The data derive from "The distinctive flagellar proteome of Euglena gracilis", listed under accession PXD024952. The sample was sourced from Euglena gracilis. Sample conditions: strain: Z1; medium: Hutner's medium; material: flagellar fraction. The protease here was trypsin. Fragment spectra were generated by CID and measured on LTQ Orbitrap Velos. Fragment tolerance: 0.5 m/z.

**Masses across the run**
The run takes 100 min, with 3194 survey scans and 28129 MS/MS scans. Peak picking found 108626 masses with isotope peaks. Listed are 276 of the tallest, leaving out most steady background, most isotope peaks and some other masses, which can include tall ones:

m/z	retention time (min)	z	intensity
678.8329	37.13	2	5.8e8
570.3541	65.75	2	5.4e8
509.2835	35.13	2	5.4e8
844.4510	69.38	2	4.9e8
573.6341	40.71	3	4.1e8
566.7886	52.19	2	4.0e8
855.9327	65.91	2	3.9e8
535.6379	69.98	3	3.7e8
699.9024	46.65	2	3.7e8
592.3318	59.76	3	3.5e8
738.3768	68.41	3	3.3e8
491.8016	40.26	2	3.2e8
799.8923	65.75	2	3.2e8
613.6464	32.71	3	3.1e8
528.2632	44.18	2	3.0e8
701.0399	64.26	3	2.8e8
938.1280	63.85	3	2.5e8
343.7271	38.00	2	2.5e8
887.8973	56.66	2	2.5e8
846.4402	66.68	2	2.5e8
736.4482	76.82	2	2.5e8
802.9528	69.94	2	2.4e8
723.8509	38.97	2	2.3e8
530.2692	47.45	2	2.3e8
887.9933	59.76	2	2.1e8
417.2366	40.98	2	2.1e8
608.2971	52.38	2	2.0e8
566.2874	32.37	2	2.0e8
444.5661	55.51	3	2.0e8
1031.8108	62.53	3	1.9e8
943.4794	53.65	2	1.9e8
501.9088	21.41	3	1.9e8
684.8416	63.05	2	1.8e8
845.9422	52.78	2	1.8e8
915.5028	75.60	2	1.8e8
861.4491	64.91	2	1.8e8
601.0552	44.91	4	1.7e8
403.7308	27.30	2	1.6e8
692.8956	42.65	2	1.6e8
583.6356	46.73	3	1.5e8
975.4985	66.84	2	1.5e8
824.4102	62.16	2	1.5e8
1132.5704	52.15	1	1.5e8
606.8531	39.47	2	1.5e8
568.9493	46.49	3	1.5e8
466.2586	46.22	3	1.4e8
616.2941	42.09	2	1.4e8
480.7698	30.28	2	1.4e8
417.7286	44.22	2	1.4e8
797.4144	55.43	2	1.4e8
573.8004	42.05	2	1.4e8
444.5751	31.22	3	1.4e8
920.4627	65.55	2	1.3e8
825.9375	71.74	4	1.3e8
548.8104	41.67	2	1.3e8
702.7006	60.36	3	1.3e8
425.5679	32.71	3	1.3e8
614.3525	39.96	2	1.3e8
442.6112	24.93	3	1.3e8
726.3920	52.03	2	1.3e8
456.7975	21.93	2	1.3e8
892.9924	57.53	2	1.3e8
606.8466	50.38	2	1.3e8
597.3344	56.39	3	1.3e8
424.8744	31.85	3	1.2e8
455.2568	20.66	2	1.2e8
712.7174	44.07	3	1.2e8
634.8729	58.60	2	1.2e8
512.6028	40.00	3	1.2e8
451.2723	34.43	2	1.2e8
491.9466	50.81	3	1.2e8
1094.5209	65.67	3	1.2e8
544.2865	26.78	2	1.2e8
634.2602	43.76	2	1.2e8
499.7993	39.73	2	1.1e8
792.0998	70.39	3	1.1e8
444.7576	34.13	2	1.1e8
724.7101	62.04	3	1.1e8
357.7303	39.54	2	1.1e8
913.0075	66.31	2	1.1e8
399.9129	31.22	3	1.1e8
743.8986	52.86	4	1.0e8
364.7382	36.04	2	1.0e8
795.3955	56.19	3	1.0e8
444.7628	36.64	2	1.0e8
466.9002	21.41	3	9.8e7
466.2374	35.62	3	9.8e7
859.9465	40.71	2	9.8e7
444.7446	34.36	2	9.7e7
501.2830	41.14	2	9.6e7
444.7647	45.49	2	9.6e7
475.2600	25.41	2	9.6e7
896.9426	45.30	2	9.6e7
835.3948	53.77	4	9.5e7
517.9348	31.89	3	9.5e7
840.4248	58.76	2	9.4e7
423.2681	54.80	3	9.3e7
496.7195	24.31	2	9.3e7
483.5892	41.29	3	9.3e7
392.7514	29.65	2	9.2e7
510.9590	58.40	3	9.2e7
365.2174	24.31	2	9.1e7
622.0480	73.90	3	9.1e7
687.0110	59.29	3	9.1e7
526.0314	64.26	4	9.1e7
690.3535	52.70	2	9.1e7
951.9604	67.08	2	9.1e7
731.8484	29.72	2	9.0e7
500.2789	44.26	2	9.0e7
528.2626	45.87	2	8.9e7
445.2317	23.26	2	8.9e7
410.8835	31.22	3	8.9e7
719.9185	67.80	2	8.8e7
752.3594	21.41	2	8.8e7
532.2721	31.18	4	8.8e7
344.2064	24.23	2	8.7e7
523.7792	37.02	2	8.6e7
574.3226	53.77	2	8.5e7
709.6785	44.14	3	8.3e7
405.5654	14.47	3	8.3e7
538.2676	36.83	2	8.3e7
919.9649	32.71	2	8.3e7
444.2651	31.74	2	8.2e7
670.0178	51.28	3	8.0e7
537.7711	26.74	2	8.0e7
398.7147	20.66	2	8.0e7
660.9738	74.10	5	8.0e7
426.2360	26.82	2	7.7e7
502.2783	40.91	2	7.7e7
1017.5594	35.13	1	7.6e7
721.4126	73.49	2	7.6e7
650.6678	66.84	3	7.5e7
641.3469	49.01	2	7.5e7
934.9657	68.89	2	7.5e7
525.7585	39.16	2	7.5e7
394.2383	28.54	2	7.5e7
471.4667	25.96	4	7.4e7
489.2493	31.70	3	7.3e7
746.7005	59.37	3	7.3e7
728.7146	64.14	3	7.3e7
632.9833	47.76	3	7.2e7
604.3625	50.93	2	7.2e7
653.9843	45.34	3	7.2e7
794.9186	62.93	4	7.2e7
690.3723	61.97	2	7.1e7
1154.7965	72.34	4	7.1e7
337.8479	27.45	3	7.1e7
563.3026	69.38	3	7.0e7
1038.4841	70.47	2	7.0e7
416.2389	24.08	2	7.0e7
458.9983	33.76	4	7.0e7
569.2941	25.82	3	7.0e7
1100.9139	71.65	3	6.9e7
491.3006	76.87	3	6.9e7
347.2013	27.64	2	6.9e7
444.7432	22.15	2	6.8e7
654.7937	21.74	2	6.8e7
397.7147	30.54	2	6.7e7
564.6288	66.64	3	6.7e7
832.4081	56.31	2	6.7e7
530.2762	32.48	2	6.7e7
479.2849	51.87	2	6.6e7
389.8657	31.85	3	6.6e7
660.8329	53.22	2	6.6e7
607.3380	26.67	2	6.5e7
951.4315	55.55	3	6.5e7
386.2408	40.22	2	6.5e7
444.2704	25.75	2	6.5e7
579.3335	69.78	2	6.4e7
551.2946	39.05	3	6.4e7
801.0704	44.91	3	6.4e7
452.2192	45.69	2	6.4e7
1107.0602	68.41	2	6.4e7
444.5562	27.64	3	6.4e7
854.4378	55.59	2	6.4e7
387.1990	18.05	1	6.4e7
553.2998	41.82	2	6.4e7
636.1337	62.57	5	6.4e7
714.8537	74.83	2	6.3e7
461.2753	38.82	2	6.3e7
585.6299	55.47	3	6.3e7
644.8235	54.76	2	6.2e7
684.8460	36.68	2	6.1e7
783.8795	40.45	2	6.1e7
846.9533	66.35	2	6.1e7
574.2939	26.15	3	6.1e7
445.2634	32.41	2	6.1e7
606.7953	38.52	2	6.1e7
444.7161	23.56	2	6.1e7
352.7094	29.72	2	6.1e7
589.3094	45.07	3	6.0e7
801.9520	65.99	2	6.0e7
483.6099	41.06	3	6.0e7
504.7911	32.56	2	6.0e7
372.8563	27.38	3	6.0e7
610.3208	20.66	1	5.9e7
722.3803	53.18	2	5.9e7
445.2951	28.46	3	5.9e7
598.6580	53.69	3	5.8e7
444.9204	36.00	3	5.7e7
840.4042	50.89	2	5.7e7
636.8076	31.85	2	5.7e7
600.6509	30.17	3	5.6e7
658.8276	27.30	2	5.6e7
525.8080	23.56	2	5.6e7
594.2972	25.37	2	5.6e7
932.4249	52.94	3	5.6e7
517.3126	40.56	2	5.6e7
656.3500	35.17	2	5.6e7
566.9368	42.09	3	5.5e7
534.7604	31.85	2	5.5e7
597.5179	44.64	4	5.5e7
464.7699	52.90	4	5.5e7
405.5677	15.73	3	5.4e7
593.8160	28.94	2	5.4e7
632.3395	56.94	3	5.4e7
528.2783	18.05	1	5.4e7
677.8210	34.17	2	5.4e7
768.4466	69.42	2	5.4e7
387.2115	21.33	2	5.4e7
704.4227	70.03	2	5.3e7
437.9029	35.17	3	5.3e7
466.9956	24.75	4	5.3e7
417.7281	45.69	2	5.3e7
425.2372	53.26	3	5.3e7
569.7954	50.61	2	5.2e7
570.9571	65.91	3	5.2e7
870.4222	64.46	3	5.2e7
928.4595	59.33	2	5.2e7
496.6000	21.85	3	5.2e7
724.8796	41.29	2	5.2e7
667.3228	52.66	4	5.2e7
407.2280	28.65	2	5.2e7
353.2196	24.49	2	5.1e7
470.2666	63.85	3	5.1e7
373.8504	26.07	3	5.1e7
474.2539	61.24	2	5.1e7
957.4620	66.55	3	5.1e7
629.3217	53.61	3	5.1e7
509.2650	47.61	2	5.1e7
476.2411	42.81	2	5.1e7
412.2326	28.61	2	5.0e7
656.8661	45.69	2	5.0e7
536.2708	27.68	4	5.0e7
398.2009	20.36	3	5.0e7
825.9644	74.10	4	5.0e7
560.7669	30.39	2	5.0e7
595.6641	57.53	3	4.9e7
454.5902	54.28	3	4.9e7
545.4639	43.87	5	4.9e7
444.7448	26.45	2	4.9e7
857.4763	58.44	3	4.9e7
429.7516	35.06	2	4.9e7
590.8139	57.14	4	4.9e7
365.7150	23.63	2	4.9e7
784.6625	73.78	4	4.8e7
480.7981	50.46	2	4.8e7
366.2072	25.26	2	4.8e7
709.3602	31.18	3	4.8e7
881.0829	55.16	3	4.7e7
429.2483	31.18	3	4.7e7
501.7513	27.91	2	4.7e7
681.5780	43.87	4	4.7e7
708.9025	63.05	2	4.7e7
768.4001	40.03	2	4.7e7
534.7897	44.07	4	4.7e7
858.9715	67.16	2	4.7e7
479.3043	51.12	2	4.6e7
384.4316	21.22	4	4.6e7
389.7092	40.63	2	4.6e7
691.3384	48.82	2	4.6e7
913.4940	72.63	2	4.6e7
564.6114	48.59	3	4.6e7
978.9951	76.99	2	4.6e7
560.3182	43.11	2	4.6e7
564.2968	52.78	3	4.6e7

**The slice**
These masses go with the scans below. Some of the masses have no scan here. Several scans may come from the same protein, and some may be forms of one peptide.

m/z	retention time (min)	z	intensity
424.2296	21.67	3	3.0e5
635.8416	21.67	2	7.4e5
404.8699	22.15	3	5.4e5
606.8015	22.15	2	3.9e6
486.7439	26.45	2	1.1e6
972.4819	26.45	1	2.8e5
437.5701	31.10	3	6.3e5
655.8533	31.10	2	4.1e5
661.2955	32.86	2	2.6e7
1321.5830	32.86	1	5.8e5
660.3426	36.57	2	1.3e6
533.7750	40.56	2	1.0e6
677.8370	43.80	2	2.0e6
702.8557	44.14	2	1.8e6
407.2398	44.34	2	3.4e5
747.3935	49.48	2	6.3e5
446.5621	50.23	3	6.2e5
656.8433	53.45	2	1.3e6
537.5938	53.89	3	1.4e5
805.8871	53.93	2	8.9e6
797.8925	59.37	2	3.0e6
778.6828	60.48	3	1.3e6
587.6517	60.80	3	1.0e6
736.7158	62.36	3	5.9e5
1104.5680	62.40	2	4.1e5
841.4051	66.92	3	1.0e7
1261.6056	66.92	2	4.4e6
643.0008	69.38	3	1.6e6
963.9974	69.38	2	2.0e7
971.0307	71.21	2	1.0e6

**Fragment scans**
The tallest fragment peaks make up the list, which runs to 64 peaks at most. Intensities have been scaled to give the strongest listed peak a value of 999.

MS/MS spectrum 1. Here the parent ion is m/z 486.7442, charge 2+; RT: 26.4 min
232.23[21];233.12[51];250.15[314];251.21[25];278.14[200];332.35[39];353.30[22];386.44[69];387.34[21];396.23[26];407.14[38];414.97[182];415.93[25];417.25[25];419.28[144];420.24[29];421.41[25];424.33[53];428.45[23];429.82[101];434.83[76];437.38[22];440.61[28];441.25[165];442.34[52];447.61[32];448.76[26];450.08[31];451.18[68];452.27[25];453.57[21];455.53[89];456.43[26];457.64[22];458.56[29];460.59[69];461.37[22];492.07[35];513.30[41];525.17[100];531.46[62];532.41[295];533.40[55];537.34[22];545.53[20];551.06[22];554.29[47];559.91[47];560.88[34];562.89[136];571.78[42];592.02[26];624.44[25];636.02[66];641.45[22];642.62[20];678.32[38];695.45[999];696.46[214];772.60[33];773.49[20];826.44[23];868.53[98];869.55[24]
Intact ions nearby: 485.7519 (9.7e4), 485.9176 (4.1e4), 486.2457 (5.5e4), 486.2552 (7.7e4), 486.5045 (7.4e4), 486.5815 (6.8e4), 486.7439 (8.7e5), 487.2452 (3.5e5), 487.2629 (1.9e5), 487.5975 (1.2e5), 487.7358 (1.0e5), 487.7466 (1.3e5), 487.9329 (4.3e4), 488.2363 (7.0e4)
Fragment matches:
332.35 y(3)
419.28 y(4)
532.41 y(5)
695.45 y(6)
429.82 y(7)²⁺
278.14 b(2)
441.25 b(3)
554.29 b(4)
641.45 b(5)
826.44 b(7)
537.34 b(4)-NH3
250.15 a(2)
420.24 y(4)+i
442.34 b(3)+i
533.40 y(5)+i
696.46 y(6)+i
Leading candidate: NYYLSGQK
Estimated confidence: near certain, 99%

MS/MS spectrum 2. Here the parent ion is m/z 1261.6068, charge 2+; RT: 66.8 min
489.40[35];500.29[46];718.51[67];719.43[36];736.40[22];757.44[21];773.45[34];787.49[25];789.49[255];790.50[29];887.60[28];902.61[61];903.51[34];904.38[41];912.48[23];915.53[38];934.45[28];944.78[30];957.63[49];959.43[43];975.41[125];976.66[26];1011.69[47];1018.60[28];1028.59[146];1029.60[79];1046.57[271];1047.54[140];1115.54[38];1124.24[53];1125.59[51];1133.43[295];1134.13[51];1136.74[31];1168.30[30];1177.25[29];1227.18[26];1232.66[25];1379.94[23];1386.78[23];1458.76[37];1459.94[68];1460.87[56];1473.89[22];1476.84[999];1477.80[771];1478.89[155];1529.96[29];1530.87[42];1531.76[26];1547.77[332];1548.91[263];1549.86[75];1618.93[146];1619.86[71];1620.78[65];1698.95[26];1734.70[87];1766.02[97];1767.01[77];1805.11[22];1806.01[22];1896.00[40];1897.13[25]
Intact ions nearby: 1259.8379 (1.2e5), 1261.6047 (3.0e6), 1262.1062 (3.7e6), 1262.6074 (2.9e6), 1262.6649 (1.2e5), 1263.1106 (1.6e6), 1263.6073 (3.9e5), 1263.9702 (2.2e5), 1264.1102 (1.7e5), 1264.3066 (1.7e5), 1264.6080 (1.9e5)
Fragment matches:
489.40 y(4)
718.51 y(6)
789.49 y(7)
902.61 y(8)
1136.74 y(10)
1476.84 y(13)
1547.77 y(14)
1618.93 y(15)
1766.02 y(16)
1133.43 y(20)²⁺
757.44 b(7)
975.41 b(9)
1046.57 b(10)
1386.78 b(13)
1473.89 b(14)
1805.11 b(17)
1232.66 y(11)-H2O
1458.76 y(13)-H2O
1529.96 y(14)-H2O
1530.87 y(14)-NH3
957.63 b(9)-H2O
1028.59 b(10)-H2O
1125.59 b(11)-H2O
1018.60 a(10)
719.43 y(6)+i
790.50 y(7)+i
903.51 y(8)+i
1047.54 b(10)+i
1477.80 y(13)+i
1531.76 y(14)-NH3+i
1548.91 y(14)+i
1619.86 y(15)+i
1767.01 y(16)+i
1806.01 b(17)+i
Leading candidate: GLSPC[+57.0215]LEFAAPENSFIANDNTVR
Estimated confidence: near certain, 99%

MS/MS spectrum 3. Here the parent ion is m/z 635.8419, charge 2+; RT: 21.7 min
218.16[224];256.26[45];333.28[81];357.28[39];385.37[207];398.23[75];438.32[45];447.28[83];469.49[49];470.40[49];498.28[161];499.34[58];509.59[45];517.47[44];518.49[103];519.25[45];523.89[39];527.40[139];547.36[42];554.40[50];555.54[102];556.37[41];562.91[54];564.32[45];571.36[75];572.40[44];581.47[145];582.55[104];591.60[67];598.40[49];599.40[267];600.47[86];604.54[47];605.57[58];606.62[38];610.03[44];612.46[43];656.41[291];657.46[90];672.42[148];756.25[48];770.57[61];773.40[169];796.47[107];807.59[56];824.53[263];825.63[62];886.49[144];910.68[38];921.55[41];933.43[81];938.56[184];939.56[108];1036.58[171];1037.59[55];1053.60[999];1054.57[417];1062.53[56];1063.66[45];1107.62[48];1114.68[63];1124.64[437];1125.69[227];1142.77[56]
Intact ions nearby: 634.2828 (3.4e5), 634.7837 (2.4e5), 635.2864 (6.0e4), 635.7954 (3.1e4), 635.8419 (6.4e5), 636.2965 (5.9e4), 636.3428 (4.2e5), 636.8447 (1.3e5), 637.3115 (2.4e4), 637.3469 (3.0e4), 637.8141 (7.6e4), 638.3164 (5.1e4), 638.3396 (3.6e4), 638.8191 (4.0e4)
Fragment matches:
218.16 y(2)
333.28 y(3)
447.28 y(4)
672.42 y(7)
773.40 y(8)
886.49 y(9)
1114.68 y(11)
256.26 b(2)
385.37 b(3)
498.28 b(4)
599.40 b(5)
656.41 b(6)
824.53 b(8)
938.56 b(9)
1053.60 b(10)
527.40 b(10)²⁺
1124.64 b(11)
598.40 y(6)-NH3
581.47 b(5)-H2O
807.59 b(8)-NH3
921.55 b(9)-NH3
1036.58 b(10)-NH3
1107.62 b(11)-NH3
357.28 a(3)
571.36 a(5)
518.49 y(5) or b(10)-H2O²⁺
499.34 b(4)+i
600.47 b(5)+i
657.46 b(6)+i
825.63 b(8)+i
939.56 b(9)+i
1037.59 b(10)-NH3+i
1054.57 b(10)+i
1125.69 b(11)+i
Leading candidate: RVEITGPANDAK
Estimated confidence: near certain, 99%

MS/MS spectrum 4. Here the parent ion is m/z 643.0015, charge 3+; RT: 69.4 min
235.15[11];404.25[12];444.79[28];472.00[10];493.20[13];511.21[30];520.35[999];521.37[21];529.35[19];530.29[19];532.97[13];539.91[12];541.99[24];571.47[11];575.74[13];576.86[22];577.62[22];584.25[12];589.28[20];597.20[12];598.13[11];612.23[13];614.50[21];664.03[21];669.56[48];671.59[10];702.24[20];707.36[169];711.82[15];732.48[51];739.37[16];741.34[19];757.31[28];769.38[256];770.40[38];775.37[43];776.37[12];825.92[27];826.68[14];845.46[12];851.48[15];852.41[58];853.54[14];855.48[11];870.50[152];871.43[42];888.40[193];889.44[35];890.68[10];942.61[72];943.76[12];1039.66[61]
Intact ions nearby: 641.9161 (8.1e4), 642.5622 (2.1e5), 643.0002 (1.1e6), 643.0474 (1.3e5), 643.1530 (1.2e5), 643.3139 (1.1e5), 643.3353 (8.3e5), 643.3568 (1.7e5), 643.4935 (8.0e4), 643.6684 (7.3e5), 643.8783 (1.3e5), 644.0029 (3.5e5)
Fragment matches:
732.48 y(7)
942.61 y(9)
1039.66 y(10)
520.35 y(10)²⁺
576.86 y(11)²⁺
825.92 y(15)²⁺
775.37 b(6)
888.40 b(7)
444.79 b(7)²⁺
541.99 b(9)²⁺
757.31 b(6)-H2O
870.50 b(7)-H2O
589.28 b(10)-H2O²⁺
776.37 b(6)+i
871.43 b(7)-H2O+i
889.44 b(7)+i
943.76 y(9)+i
Leading candidate: FETFSYLPPLSDAQIAK
Estimated confidence: near certain, 99%

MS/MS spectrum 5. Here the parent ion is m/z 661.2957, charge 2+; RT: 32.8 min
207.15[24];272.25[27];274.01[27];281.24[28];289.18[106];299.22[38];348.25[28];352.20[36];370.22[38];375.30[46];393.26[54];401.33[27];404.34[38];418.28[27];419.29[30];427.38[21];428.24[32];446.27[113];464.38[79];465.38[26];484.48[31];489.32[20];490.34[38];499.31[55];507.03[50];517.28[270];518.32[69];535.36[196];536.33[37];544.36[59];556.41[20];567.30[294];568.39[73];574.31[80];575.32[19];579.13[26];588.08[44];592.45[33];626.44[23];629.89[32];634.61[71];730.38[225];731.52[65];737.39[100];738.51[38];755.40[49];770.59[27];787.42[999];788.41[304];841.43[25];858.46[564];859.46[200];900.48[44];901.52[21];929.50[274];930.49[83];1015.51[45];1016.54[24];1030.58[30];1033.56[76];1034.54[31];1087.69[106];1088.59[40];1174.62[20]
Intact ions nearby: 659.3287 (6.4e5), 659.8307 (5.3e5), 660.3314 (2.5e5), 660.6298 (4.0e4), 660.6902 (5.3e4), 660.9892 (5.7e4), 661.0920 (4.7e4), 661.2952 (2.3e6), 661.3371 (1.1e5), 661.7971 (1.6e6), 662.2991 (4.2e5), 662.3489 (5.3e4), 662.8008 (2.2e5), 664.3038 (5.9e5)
Fragment matches:
289.18 y(2)
404.34 y(3)
567.30 y(4)
730.38 y(5)
787.42 y(6)
858.46 y(7)
929.50 y(8)
1030.58 y(9)
1087.69 y(10)
544.36 y(10)²⁺
1174.62 y(11)
393.26 b(4)
464.38 b(5)
535.36 b(6)
592.45 b(7)
755.40 b(8)
1033.56 b(10)
272.25 y(2)-NH3
841.43 y(7)-NH3
375.30 b(4)-H2O
446.27 b(5)-H2O
517.28 b(6)-H2O
574.31 b(7)-H2O
737.39 b(8)-H2O
900.48 b(9)-H2O
1015.51 b(10)-H2O
207.15 a(2)
518.32 b(6)-H2O+i
536.33 b(6)+i
568.39 y(4)+i
731.52 y(5)+i
738.51 b(8)-H2O+i
788.41 y(6)+i
859.46 y(7)+i
901.52 b(9)-H2O+i
930.49 y(8)+i
1016.54 b(10)-H2O+i
1034.54 b(10)+i
1088.59 y(10)+i
Leading candidate: FSGTAAGYYDNR
Estimated confidence: near certain, 99%

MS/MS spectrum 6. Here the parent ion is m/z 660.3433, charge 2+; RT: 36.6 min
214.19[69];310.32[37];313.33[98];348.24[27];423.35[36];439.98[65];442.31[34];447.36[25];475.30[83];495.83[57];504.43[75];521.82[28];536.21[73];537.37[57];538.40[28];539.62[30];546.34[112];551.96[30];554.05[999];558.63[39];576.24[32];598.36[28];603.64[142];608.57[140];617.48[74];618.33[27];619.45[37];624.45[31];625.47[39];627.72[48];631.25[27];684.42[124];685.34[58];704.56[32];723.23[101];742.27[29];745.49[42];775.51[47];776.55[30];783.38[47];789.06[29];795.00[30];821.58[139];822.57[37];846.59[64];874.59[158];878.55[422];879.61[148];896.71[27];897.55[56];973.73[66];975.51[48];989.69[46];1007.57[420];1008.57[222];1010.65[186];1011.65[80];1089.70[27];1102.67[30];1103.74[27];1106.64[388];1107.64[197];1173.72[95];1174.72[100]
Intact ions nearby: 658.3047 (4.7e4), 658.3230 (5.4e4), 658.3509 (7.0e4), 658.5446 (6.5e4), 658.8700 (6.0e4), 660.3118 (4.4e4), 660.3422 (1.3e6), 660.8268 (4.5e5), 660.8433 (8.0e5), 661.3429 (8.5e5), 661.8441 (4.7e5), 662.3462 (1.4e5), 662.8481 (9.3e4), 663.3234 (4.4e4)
Fragment matches:
310.32 y(2)
423.35 y(3)
537.37 y(4)
684.42 y(5)
821.58 y(6)
878.55 y(7)
1007.57 y(8)
504.43 y(8)²⁺
1106.64 y(9)
554.05 y(9)²⁺
603.64 y(10)²⁺
214.19 b(2)
313.33 b(3)
442.31 b(4)
783.38 b(7)
897.55 b(8)
1010.65 b(9)
1173.72 b(10)
1089.70 y(9)-NH3
619.45 b(6)-NH3
538.40 y(4)+i
685.34 y(5)+i
822.57 y(6)+i
879.61 y(7)+i
1008.57 y(8)+i
1011.65 b(9)+i
1107.64 y(9)+i
Leading candidate: NVVEGHFNIYK
Estimated confidence: near certain, 99%

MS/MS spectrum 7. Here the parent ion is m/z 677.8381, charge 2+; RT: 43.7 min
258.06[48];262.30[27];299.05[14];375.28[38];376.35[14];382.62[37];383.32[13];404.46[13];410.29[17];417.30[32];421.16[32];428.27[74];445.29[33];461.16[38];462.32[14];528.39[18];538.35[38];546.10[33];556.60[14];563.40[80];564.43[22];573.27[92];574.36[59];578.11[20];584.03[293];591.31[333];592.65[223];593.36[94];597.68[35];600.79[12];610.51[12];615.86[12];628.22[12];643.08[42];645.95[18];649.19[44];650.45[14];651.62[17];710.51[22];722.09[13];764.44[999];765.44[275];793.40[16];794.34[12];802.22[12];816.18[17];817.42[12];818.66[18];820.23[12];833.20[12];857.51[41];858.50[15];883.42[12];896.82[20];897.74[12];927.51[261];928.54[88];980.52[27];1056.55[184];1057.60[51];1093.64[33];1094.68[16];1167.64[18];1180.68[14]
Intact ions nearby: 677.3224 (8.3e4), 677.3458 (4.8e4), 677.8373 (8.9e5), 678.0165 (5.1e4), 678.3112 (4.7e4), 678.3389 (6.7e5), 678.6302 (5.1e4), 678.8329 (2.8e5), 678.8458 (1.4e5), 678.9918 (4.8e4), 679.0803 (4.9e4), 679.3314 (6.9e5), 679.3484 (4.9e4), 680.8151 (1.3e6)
Fragment matches:
262.30 y(2)
375.28 y(3)
538.35 y(4)
764.44 y(6)
927.51 y(7)
1056.55 y(8)
592.65 y(9)²⁺
428.27 b(4)
591.31 b(5)
980.52 b(8)
1093.64 b(9)
584.03 y(9)-H2O²⁺
573.27 b(5)-H2O
563.40 a(5)
765.44 y(6)+i
928.54 y(7)+i
1057.60 y(8)+i
1094.68 b(9)+i
Leading candidate: GLQEYPEYISR
Estimated confidence: near certain, 99%

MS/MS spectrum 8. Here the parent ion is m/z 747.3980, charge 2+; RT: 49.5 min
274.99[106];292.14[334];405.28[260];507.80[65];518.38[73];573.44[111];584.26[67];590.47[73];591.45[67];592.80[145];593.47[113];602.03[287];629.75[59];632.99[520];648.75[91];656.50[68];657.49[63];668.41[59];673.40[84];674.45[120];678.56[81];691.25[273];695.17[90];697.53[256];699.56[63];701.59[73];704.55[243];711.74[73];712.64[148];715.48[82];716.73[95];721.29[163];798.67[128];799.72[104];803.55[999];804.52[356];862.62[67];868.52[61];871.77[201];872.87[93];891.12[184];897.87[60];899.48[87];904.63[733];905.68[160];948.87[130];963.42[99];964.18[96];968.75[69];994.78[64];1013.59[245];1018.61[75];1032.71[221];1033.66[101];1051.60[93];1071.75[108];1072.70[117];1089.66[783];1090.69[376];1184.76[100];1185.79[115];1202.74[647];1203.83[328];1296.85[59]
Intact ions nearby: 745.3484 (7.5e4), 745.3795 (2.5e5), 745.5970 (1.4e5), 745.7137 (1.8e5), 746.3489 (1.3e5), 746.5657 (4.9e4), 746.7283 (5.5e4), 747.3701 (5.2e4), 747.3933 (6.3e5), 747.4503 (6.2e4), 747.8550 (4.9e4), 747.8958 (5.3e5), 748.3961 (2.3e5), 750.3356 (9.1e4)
Fragment matches:
518.38 y(4)
803.55 y(7)
904.63 y(8)
1032.71 y(9)
1089.66 y(10)
1202.74 y(11)
602.03 y(11)²⁺
292.14 b(2)
590.47 b(5)
1184.76 y(11)-H2O
573.44 b(5)-NH3
673.40 b(6)-H2O
674.45 b(6)-NH3
405.28 y(3) or b(3)
1072.70 b(10)-NH3 or y(10)-NH3
804.52 y(7)+i
905.68 y(8)+i
1033.66 y(9)+i
1090.69 y(10)+i
1203.83 y(11)+i
Leading candidate: YQIGQTPSTLMVR
Estimated confidence: near certain, 99%

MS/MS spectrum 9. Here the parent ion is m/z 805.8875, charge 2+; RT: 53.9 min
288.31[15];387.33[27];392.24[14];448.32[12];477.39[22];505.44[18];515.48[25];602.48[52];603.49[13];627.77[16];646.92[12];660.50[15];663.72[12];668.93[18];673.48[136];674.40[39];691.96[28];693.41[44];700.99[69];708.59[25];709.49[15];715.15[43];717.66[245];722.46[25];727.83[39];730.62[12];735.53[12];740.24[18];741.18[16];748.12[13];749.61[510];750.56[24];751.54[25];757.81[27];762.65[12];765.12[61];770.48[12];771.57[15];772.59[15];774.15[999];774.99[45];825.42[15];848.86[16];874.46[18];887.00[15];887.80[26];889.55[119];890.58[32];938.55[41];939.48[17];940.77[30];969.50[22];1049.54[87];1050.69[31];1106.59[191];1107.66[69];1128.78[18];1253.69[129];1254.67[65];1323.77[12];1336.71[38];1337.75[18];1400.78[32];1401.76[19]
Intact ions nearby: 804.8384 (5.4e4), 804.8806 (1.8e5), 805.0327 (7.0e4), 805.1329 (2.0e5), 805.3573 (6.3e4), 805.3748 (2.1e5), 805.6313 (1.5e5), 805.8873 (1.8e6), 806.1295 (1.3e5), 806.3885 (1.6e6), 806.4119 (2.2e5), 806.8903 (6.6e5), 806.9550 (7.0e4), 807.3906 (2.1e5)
Fragment matches:
288.31 y(2)
387.33 y(3)
515.48 y(4)
602.48 y(5)
673.48 y(6)
889.55 y(8)
1049.54 y(9)
1106.59 y(10)
1253.69 y(11)
1400.78 y(12)
700.99 y(12)²⁺
749.61 y(13)²⁺
722.46 b(6)
938.55 b(8)
691.96 y(12)-H2O²⁺
477.39 a(4)
603.49 y(5)+i
674.40 y(6)+i
890.58 y(8)+i
939.48 b(8)+i
1050.69 y(9)+i
1107.66 y(10)+i
1254.67 y(11)+i
1401.76 y(12)+i
Leading candidate: LPM[+15.9949]FGC[+57.0215]TDASQVLR
Estimated confidence: near certain, 99%

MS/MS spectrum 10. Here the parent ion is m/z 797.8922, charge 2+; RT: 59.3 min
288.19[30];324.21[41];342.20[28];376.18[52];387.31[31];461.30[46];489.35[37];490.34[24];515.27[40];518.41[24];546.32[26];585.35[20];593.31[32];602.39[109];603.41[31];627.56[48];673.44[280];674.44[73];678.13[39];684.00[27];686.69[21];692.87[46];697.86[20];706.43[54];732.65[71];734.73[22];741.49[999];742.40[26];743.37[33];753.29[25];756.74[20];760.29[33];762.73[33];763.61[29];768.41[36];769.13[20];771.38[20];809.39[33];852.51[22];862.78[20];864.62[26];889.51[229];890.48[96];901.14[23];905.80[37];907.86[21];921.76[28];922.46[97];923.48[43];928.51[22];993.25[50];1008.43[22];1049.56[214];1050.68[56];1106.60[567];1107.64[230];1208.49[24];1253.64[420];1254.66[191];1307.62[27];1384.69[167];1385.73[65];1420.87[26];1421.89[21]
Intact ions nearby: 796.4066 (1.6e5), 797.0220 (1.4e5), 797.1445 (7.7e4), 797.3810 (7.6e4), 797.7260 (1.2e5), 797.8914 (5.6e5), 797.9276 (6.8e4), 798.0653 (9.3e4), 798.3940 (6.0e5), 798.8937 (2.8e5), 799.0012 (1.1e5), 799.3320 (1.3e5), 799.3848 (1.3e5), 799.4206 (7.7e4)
Relative to scan 9, the neutral mass is about 15.99 Da lighter. Shared peaks include scan 9's y(3), y(4), y(5), y(6), y(8), y(9), y(10) and y(11). Moved by the same mass, divided by the ion's charge: that scan's b(6) to 706.43, b(8) to 922.46, y(12) to 1384.69, y(12)²⁺ to 692.87, y(13)²⁺ to 741.49.
Fragment matches:
288.19 y(2)
387.31 y(3)
515.27 y(4)
602.39 y(5)
673.44 y(6)
889.51 y(8)
1049.56 y(9)
1106.60 y(10)
1253.64 y(11)
1384.69 y(12)
692.87 y(12)²⁺
741.49 y(13)²⁺
342.20 b(3)
489.35 b(4)
546.32 b(5)
706.43 b(6)
922.46 b(8)
1208.49 b(11)
1307.62 b(12)
585.35 y(5)-NH3
771.38 y(7)-NH3
324.21 b(3)-H2O
461.30 a(4)
518.41 a(5)
603.41 y(5)+i
674.44 y(6)+i
890.48 y(8)+i
923.48 b(8)+i
1050.68 y(9)+i
1107.64 y(10)+i
1254.66 y(11)+i
1385.73 y(12)+i
Leading candidate: LPMFGC[+57.0215]TDASQVLR
Estimated confidence: near certain, 99%

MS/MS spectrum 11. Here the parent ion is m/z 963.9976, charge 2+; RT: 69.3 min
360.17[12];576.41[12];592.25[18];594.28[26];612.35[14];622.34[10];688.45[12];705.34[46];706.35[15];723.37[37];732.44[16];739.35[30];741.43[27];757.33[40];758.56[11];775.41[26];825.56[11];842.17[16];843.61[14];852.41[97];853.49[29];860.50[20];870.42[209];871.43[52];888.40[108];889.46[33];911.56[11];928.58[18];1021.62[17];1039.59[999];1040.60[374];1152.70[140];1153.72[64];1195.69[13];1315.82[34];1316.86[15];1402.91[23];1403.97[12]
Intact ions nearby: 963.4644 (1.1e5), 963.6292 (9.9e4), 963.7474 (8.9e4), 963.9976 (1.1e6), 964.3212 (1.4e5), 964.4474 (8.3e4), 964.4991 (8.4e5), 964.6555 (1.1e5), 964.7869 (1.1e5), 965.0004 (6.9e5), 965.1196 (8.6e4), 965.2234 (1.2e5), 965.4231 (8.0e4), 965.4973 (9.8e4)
Same neutral mass as scan 4, in a different charge state and at about the same time. The peaks in common include that scan's b(6), b(7), y(7) and y(10).
Fragment matches:
732.44 y(7)
1039.59 y(10)
1152.70 y(11)
1315.82 y(12)
1402.91 y(13)
612.35 b(5)
775.41 b(6)
888.40 b(7)
1195.69 b(10)
1021.62 y(10)-H2O
360.17 b(3)-H2O
594.28 b(5)-H2O
757.33 b(6)-H2O
870.42 b(7)-H2O
860.50 a(7)
889.46 b(7)+i
1040.60 y(10)+i
1153.72 y(11)+i
1316.86 y(12)+i
1403.97 y(13)+i
Leading candidate: FETFSYLPPLSDAQIAK
Estimated confidence: very likely, 90%

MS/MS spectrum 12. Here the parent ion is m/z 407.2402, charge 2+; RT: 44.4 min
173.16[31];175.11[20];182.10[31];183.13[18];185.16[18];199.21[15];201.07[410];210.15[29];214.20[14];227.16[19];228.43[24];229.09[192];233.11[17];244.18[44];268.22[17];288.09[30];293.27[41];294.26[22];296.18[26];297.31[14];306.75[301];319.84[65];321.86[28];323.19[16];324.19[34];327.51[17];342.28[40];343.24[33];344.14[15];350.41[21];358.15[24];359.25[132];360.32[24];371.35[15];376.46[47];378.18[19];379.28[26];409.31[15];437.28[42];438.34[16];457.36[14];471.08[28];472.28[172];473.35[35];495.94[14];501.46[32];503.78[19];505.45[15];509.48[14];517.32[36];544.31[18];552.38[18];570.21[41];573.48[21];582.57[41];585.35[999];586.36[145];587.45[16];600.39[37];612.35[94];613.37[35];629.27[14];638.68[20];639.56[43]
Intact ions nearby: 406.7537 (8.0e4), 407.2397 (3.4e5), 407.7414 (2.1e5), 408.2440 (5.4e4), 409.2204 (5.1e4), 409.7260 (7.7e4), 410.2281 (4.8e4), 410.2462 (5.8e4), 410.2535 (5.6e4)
Fragment matches:
244.18 y(2)
343.24 y(3)
472.28 y(4)
585.35 y(5)
229.09 b(2)
342.28 b(3)
324.19 b(3)-H2O
201.07 a(2)
473.35 y(4)+i
586.36 y(5)+i
Leading candidate: DIIEVPK
Estimated confidence: very likely, 90%

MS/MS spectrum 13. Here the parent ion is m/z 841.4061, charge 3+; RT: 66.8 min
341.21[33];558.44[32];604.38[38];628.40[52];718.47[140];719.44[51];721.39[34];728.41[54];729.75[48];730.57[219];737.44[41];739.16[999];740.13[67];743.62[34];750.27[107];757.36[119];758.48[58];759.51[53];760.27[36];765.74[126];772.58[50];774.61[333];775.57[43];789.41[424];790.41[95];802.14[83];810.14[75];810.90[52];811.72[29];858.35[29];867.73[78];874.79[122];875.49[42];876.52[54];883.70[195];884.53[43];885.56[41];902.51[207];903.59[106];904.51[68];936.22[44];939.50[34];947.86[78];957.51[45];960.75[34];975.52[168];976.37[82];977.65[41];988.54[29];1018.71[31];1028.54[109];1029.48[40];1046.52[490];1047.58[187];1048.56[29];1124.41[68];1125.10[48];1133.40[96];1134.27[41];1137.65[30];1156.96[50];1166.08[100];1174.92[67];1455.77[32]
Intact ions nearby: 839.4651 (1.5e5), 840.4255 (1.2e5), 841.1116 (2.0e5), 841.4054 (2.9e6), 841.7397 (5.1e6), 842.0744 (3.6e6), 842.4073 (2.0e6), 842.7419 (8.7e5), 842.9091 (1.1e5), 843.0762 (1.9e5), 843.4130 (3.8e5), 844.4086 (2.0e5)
Same neutral mass as scan 2, at another charge and at about the same time. Shared peaks include that scan's b(7), b(9), b(10), y(6), y(7), y(8) and y(20)²⁺.
Fragment matches:
604.38 y(5)
718.47 y(6)
789.41 y(7)
902.51 y(8)
739.16 y(13)²⁺
774.61 y(14)²⁺
810.14 y(15)²⁺
883.70 y(16)²⁺
1133.40 y(20)²⁺
628.40 b(6)
757.36 b(7)
975.52 b(9)
1046.52 b(10)
737.44 b(14)²⁺
957.51 b(9)-H2O
1028.54 b(10)-H2O
1455.77 b(14)-H2O
728.41 b(14)-H2O²⁺
802.14 b(15)-H2O²⁺
765.74 y(14)-H2O²⁺ or y(14)-NH3²⁺
874.79 y(16)-H2O²⁺ or y(16)-NH3²⁺
719.44 y(6)+i
758.48 b(7)+i
790.41 y(7)+i
903.59 y(8)+i
976.37 b(9)+i
1029.48 b(10)-H2O+i
1047.58 b(10)+i
Leading candidate: GLSPC[+57.0215]LEFAAPENSFIANDNTVR
Estimated confidence: very likely, 90%

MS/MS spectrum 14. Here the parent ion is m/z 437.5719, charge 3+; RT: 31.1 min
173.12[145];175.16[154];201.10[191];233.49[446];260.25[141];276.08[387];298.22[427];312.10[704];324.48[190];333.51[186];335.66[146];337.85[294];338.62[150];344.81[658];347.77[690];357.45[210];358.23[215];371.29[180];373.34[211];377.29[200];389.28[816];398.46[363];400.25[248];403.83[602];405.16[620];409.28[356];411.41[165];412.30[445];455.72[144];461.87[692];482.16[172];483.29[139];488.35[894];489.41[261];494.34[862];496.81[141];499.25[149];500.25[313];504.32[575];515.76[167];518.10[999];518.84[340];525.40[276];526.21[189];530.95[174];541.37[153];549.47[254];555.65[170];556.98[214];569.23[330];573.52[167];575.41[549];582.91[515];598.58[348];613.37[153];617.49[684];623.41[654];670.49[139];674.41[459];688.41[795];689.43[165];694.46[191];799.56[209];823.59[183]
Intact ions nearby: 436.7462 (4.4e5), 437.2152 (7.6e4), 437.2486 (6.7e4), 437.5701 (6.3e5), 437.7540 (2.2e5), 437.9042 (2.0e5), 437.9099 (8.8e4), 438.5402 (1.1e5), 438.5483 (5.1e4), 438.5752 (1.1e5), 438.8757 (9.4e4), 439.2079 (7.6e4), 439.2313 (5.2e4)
Fragment matches:
276.08 y(2)
389.28 y(3)
488.35 y(4)
617.49 y(5)
688.41 y(6)
344.81 y(6)²⁺
409.28 y(7)²⁺
530.95 y(10)²⁺
494.34 b(5)
623.41 b(6)
312.10 b(6)²⁺
694.46 b(7)
347.77 b(7)²⁺
412.30 b(8)²⁺
461.87 b(9)²⁺
582.91 b(11)²⁺
371.29 y(3)-H2O
400.25 y(11)³⁺ or y(7)-H2O²⁺
489.41 y(4)+i
689.43 y(6)+i
Leading candidate: LHSGVEAEVLEK
Estimated confidence: near certain, 99%

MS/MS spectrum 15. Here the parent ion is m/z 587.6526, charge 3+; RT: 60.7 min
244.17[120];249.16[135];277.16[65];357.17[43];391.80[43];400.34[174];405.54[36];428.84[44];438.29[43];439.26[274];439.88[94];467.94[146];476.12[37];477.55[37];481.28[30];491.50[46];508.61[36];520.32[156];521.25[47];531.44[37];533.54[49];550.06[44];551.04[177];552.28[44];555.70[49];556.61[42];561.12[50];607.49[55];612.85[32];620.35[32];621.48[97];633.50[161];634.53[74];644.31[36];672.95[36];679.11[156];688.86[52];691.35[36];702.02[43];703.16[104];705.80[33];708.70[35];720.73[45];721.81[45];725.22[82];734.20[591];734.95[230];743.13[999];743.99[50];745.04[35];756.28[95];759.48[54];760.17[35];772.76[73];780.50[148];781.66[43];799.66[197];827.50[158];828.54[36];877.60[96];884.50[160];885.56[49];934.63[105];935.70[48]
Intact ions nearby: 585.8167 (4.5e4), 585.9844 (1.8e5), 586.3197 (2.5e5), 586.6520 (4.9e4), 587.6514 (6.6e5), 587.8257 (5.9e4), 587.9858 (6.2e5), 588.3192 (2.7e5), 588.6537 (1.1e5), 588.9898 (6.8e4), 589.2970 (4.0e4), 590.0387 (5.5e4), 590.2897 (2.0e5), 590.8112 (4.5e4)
Fragment matches:
244.17 y(2)
633.50 y(5)
780.50 y(6)
877.60 y(7)
439.26 y(7)²⁺
934.63 y(8)
467.94 y(8)²⁺
679.11 y(12)²⁺
743.13 y(13)²⁺
799.66 y(14)²⁺
277.16 b(2)
827.50 b(7)
884.50 b(8)
491.50 b(9)²⁺
703.16 b(12)²⁺
759.48 b(13)²⁺
734.20 y(13)-H2O²⁺
249.16 a(2)
520.32 b(4) or y(4)
621.48 y(11)²⁺ or b(11)²⁺
634.53 y(5)+i
781.66 y(6)+i
828.54 b(7)+i
885.56 b(8)+i
935.70 y(8)+i
Leading candidate: YLQDHGLGPFLYIPK
Estimated confidence: near certain, 99%

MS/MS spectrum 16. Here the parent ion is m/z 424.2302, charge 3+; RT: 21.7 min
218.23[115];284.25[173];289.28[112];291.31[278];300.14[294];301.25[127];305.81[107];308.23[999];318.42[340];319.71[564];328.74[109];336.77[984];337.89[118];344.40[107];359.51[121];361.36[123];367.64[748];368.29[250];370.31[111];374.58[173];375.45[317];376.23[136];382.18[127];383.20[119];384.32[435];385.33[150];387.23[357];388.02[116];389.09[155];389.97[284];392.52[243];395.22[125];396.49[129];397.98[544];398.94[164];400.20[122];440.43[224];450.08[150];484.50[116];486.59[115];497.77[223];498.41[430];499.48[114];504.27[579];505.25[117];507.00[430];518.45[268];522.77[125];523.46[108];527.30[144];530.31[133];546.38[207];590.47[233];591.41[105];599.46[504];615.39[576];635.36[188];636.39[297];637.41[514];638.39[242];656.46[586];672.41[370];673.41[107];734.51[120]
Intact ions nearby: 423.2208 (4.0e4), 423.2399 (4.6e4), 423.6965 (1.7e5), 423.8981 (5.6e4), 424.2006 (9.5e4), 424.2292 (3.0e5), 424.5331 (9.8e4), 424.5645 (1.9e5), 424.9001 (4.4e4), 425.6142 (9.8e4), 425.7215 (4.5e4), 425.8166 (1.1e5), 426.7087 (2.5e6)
Same neutral mass as scan 3, in a different charge state and at about the same time. The peaks in common include scan 3's b(4), b(5), b(6), b(10)²⁺, y(2) and y(7).
Fragment matches:
218.23 y(2)
615.39 y(6)
308.23 y(6)²⁺
672.41 y(7)
336.77 y(7)²⁺
387.23 y(8)²⁺
498.41 b(4)
599.46 b(5)
656.46 b(6)
328.74 b(6)²⁺
527.30 b(10)²⁺
368.29 b(3)-NH3 or b(7)-H2O²⁺
518.45 y(5) or b(10)-H2O²⁺
499.48 b(4)+i
673.41 y(7)+i
Leading candidate: RVEITGPANDAK
Estimated confidence: very likely, 95%

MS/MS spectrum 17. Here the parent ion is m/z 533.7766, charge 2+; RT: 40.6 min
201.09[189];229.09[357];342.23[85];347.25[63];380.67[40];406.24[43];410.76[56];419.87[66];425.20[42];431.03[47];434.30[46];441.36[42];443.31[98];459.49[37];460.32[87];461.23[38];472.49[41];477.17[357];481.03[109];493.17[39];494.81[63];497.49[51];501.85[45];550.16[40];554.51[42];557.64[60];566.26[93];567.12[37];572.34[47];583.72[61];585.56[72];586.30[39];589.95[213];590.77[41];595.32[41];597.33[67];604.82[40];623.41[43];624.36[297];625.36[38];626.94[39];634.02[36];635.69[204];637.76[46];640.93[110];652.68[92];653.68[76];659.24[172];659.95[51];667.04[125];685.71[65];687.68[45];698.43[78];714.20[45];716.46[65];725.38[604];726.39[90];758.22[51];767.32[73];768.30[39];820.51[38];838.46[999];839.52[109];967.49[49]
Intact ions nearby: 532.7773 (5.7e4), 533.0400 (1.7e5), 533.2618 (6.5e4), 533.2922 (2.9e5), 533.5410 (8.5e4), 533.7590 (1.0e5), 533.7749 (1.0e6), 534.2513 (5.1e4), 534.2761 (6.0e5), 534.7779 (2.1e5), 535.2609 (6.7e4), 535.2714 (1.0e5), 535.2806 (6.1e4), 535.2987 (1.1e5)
Fragment matches:
406.24 y(4)
477.17 y(5)
624.36 y(6)
725.38 y(7)
838.46 y(8)
967.49 y(9)
229.09 b(2)
342.23 b(3)
443.31 b(4)
460.32 y(5)-NH3
820.51 y(8)-H2O
425.20 b(4)-H2O
572.34 b(5)-H2O
201.09 a(2)
625.36 y(6)+i
726.39 y(7)+i
839.52 y(8)+i
Leading candidate: VEITFADGSK
Estimated confidence: near certain, 99%

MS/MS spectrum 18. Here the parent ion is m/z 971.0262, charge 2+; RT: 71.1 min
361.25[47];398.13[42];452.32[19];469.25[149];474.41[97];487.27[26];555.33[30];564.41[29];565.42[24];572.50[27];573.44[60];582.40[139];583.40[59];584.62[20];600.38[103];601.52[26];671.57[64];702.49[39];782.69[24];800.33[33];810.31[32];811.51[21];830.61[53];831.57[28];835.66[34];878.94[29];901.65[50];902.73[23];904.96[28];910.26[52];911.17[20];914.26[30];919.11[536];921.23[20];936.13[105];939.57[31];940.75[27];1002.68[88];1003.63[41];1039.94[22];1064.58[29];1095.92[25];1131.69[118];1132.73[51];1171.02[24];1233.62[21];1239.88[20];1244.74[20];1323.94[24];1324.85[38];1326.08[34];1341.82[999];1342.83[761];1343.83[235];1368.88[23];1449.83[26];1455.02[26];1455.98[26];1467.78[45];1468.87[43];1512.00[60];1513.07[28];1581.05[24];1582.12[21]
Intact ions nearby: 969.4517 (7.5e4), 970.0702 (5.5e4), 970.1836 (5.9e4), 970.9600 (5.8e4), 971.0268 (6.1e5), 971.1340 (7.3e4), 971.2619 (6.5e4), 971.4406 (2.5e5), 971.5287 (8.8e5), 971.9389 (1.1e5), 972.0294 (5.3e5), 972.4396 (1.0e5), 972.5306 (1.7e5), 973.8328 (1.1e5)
Fragment matches:
361.25 y(2)
474.41 y(3)
573.44 y(4)
702.49 y(5)
830.61 y(6)
901.65 y(7)
1002.68 y(8)
1131.69 y(9)
1244.74 y(10)
1341.82 y(11)
671.57 y(11)²⁺
1455.02 y(12)
1512.00 y(13)
835.66 y(15)²⁺
487.27 b(6)
600.38 b(7)
939.57 b(10)
1239.88 b(13)
1368.88 b(14)
1467.78 b(15)
1581.05 b(16)
1324.85 y(11)-NH3
469.25 b(6)-H2O
582.40 b(7)-H2O
1449.83 b(15)-H2O
572.50 a(7)
601.52 b(7)+i
831.57 y(6)+i
902.73 y(7)+i
1003.63 y(8)+i
1132.73 y(9)+i
1342.83 y(11)+i
1455.98 y(12)+i
1468.87 b(15)+i
1513.07 y(13)+i
1582.12 b(16)+i
Leading candidate: ALSASGLPIETAQEVLWR
Estimated confidence: near certain, 99%

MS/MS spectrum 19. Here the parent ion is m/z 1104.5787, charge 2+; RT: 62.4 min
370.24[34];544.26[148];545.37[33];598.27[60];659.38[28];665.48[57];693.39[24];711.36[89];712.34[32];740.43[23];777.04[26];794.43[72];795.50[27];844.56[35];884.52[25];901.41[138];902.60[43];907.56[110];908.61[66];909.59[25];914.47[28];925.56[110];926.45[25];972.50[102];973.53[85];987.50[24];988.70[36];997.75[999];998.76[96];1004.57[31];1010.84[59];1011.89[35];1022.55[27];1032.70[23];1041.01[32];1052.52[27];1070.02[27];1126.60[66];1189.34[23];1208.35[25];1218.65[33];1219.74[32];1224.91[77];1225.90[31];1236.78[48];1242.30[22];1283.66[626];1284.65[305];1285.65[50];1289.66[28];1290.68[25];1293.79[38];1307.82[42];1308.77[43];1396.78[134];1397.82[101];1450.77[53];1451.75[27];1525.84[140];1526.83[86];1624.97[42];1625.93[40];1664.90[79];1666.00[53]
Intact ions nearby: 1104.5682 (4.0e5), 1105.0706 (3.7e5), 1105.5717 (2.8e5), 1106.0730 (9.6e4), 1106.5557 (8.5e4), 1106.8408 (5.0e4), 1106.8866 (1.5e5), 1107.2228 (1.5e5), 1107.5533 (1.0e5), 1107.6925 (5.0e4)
Fragment matches:
544.26 y(4)
659.38 y(5)
844.56 y(7)
901.41 y(8)
972.50 y(9)
1283.66 y(12)
1396.78 y(13)
1525.84 y(14)
1624.97 y(15)
997.75 y(19)²⁺
925.56 b(9)
1022.55 b(10)
1236.78 b(12)
1307.82 b(13)
1664.90 b(17)
884.52 y(8)-NH3
665.48 b(7)-H2O
794.43 b(8)-H2O
907.56 b(9)-H2O
1004.57 b(10)-H2O
1218.65 b(12)-H2O
1289.66 b(13)-H2O
545.37 y(4)+i
902.60 y(8)+i
926.45 b(9)+i
1284.65 y(12)+i
1308.77 b(13)+i
1397.82 y(13)+i
1526.83 y(14)+i
1625.93 y(15)+i
1666.00 b(17)+i
Leading candidate: TLPSGQVELPTLAGANDPNWK
Estimated confidence: near certain, 99%

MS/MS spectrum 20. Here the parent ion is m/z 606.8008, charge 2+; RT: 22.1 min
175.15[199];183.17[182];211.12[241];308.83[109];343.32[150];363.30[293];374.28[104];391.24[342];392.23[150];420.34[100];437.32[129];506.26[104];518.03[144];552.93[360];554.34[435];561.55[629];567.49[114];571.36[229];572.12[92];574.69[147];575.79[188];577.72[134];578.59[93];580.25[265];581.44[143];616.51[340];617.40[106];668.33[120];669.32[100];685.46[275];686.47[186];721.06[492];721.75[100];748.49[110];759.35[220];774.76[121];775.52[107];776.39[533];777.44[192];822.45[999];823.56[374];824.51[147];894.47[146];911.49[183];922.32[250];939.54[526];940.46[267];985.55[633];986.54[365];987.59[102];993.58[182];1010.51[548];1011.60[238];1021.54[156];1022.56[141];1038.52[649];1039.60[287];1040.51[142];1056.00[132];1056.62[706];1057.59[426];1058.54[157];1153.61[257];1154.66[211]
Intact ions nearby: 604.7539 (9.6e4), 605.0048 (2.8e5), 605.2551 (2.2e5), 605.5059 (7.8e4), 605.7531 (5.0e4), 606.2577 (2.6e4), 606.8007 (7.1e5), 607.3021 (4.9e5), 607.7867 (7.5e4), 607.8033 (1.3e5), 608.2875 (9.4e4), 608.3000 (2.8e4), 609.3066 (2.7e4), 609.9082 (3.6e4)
Fragment matches:
175.15 y(1)
437.32 y(3)
822.45 y(6)
985.55 y(7)
1056.62 y(8)
391.24 b(3)
616.51 b(5)
776.39 b(6)
939.54 b(7)
1038.52 b(8)
211.12 b(2)-NH3
374.28 b(3)-NH3
759.35 b(6)-NH3
1021.54 b(8)-NH3
363.30 a(3)
911.49 a(7)
617.40 b(5)+i
777.44 b(6)+i
823.56 y(6)+i
940.46 b(7)+i
986.54 y(7)+i
1039.60 b(8)+i
1057.59 y(8)+i
Leading candidate: RAYPQC[+57.0215]YVR
Estimated confidence: near certain, 99%

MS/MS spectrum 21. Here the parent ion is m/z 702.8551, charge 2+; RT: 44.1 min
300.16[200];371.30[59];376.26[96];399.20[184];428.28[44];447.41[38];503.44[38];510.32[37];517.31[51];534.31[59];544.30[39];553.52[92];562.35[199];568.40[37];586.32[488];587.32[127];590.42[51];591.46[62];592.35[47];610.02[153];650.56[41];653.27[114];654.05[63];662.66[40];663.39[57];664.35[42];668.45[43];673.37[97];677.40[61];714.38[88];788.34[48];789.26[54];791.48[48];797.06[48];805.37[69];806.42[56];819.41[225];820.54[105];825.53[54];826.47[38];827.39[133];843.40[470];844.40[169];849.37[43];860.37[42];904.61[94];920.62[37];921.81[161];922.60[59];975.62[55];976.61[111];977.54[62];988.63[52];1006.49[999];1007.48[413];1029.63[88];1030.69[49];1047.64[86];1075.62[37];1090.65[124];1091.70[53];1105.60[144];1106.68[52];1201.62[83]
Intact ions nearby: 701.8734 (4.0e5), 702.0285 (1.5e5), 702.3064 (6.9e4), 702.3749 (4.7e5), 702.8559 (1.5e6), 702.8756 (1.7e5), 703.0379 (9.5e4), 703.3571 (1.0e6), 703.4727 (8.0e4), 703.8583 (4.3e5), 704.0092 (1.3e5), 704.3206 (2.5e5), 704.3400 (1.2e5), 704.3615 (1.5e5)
Fragment matches:
376.26 y(4)
586.32 y(6)
714.38 y(7)
843.40 y(8)
1006.49 y(9)
1105.60 y(10)
553.52 y(10)²⁺
610.02 y(11)²⁺
300.16 b(3)
399.20 b(4)
562.35 b(5)
819.41 b(7)
1029.63 b(9)
1201.62 b(11)
568.40 y(6)-H2O
544.30 b(5)-H2O
673.37 b(6)-H2O
371.30 a(4)
534.31 a(5)
663.39 a(6)
587.32 y(6)+i
820.54 b(7)+i
844.40 y(8)+i
1007.48 y(9)+i
1030.69 b(9)+i
1106.68 y(10)+i
Leading candidate: GELVYEQPLGDGK
Estimated confidence: near certain, 99%

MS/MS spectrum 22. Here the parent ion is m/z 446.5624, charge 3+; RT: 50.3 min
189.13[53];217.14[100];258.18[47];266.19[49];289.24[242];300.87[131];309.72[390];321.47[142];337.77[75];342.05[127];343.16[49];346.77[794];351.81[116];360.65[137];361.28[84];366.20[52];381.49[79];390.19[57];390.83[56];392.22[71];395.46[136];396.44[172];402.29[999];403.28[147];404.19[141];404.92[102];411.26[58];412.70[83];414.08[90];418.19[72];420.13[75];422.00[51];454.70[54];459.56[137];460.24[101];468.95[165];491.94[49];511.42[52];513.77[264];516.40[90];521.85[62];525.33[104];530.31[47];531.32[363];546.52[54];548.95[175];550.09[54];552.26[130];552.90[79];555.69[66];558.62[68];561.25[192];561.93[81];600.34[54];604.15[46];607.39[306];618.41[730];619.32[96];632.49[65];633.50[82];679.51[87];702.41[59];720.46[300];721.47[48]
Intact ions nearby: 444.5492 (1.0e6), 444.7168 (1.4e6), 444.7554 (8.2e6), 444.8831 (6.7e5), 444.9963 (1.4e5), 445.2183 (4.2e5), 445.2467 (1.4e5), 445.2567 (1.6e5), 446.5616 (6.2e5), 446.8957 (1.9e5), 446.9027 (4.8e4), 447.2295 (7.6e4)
Fragment matches:
289.24 y(2)
402.29 y(3)
531.32 y(4)
266.19 y(4)²⁺
618.41 y(5)
309.72 y(5)²⁺
217.14 b(2)
460.24 b(4)
607.39 b(5)
720.46 b(6)
468.95 b(8)²⁺
525.33 b(9)²⁺
600.34 y(5)-H2O
702.41 b(6)-H2O
351.81 b(6)-H2O²⁺
395.46 b(7)-H2O²⁺
516.40 b(9)-H2O²⁺
189.13 a(2)
403.28 y(3)+i
619.32 y(5)+i
721.47 b(6)+i
Leading candidate: DTKDFLSELNR
Estimated confidence: near certain, 99%

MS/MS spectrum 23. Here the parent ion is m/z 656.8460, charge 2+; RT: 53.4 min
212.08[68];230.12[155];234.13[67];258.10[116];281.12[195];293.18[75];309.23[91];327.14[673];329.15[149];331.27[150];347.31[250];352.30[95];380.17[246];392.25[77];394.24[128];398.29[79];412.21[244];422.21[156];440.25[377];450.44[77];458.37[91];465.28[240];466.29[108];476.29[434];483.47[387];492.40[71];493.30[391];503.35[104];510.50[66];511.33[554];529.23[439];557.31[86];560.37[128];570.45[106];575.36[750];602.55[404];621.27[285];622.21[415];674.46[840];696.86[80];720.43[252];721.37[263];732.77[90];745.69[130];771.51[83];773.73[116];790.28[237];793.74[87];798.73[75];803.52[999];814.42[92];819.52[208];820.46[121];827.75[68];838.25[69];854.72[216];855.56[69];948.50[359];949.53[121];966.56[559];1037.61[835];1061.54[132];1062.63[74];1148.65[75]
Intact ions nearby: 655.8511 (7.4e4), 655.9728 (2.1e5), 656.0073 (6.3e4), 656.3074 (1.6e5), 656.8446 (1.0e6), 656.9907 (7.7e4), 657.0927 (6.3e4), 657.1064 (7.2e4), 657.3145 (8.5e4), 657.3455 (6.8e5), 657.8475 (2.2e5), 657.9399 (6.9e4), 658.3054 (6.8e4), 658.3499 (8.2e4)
Fragment matches:
234.13 y(2)
476.29 y(4)
575.36 y(5)
674.46 y(6)
803.52 y(7)
966.56 y(8)
1037.61 y(9)
458.37 y(4)-H2O
258.10 b(2)-H2O
492.40 b(4)-H2O
493.30 b(4)-NH3
621.27 b(5)-H2O
720.43 b(6)-H2O
721.37 b(6)-NH3
819.52 b(7)-H2O
948.50 b(8)-H2O
1061.54 b(9)-H2O
1148.65 b(10)-H2O
347.31 y(3) or b(3)
Leading candidate: QFAYEVVELSK
Estimated confidence: near certain, 99%

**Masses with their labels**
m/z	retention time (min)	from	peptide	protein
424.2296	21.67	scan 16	RVEITGPANDAK	MS-ICL
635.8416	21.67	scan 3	RVEITGPANDAK	MS-ICL
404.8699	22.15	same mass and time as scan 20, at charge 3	RAYPQC[+57.0215]YVR	RBCS
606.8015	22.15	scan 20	RAYPQC[+57.0215]YVR	RBCS
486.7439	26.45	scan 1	NYYLSGQK	MS-ICL
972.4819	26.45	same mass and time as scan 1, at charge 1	NYYLSGQK	MS-ICL
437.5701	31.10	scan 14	LHSGVEAEVLEK	MS-ICL
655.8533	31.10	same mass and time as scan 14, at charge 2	LHSGVEAEVLEK	MS-ICL
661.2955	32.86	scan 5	FSGTAAGYYDNR	RBCS
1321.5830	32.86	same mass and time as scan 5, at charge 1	FSGTAAGYYDNR	RBCS
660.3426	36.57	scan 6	NVVEGHFNIYK	MS-ICL
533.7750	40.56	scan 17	VEITFADGSK	MS-ICL
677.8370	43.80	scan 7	GLQEYPEYISR	MS-ICL
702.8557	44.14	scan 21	GELVYEQPLGDGK	MS-ICL
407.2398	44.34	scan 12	DIIEVPK	MS-ICL
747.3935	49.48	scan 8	YQIGQTPSTLMVR	MS-ICL
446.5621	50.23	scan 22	DTKDFLSELNR	MS-ICL
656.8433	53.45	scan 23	QFAYEVVELSK	MS-ICL
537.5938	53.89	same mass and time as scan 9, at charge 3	LPM[+15.9949]FGC[+57.0215]TDASQVLR	RBCS
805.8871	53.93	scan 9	LPM[+15.9949]FGC[+57.0215]TDASQVLR	RBCS
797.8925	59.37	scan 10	LPMFGC[+57.0215]TDASQVLR	RBCS
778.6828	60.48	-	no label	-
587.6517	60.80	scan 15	YLQDHGLGPFLYIPK	MS-ICL
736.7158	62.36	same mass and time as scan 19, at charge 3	TLPSGQVELPTLAGANDPNWK	MS-ICL
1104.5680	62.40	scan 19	TLPSGQVELPTLAGANDPNWK	MS-ICL
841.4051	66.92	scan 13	GLSPC[+57.0215]LEFAAPENSFIANDNTVR	RBCS
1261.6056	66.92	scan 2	GLSPC[+57.0215]LEFAAPENSFIANDNTVR	RBCS
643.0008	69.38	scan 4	FETFSYLPPLSDAQIAK	RBCS
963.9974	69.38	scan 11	FETFSYLPPLSDAQIAK	RBCS
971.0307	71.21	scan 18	ALSASGLPIETAQEVLWR	MS-ICL

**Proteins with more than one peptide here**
- Scans 1, 3, 6, 7, 8, 12, 14, 15, 16, 17, 18, 19, 21, 22 and 23: 14 peptides of malate synthase (MS-ICL, Q8LPA6, Euglena gracilis). These scans cover residues 42-63, 75-95, 107-118, 145-155, 159-171, 175-187, 223-249, 306-313, 427-433, 494-503 and 521-549 of its 1165 residues.
- Scans 2, 4, 5, 9, 10, 11, 13 and 20: 5 peptides of Ribulose bisphosphate carboxylase small subunit, chloroplastic (RBCS, P16881, Euglena gracilis). These scans cover residues 146-162, 171-205, 212-225 and 232-240 of its 1273 residues.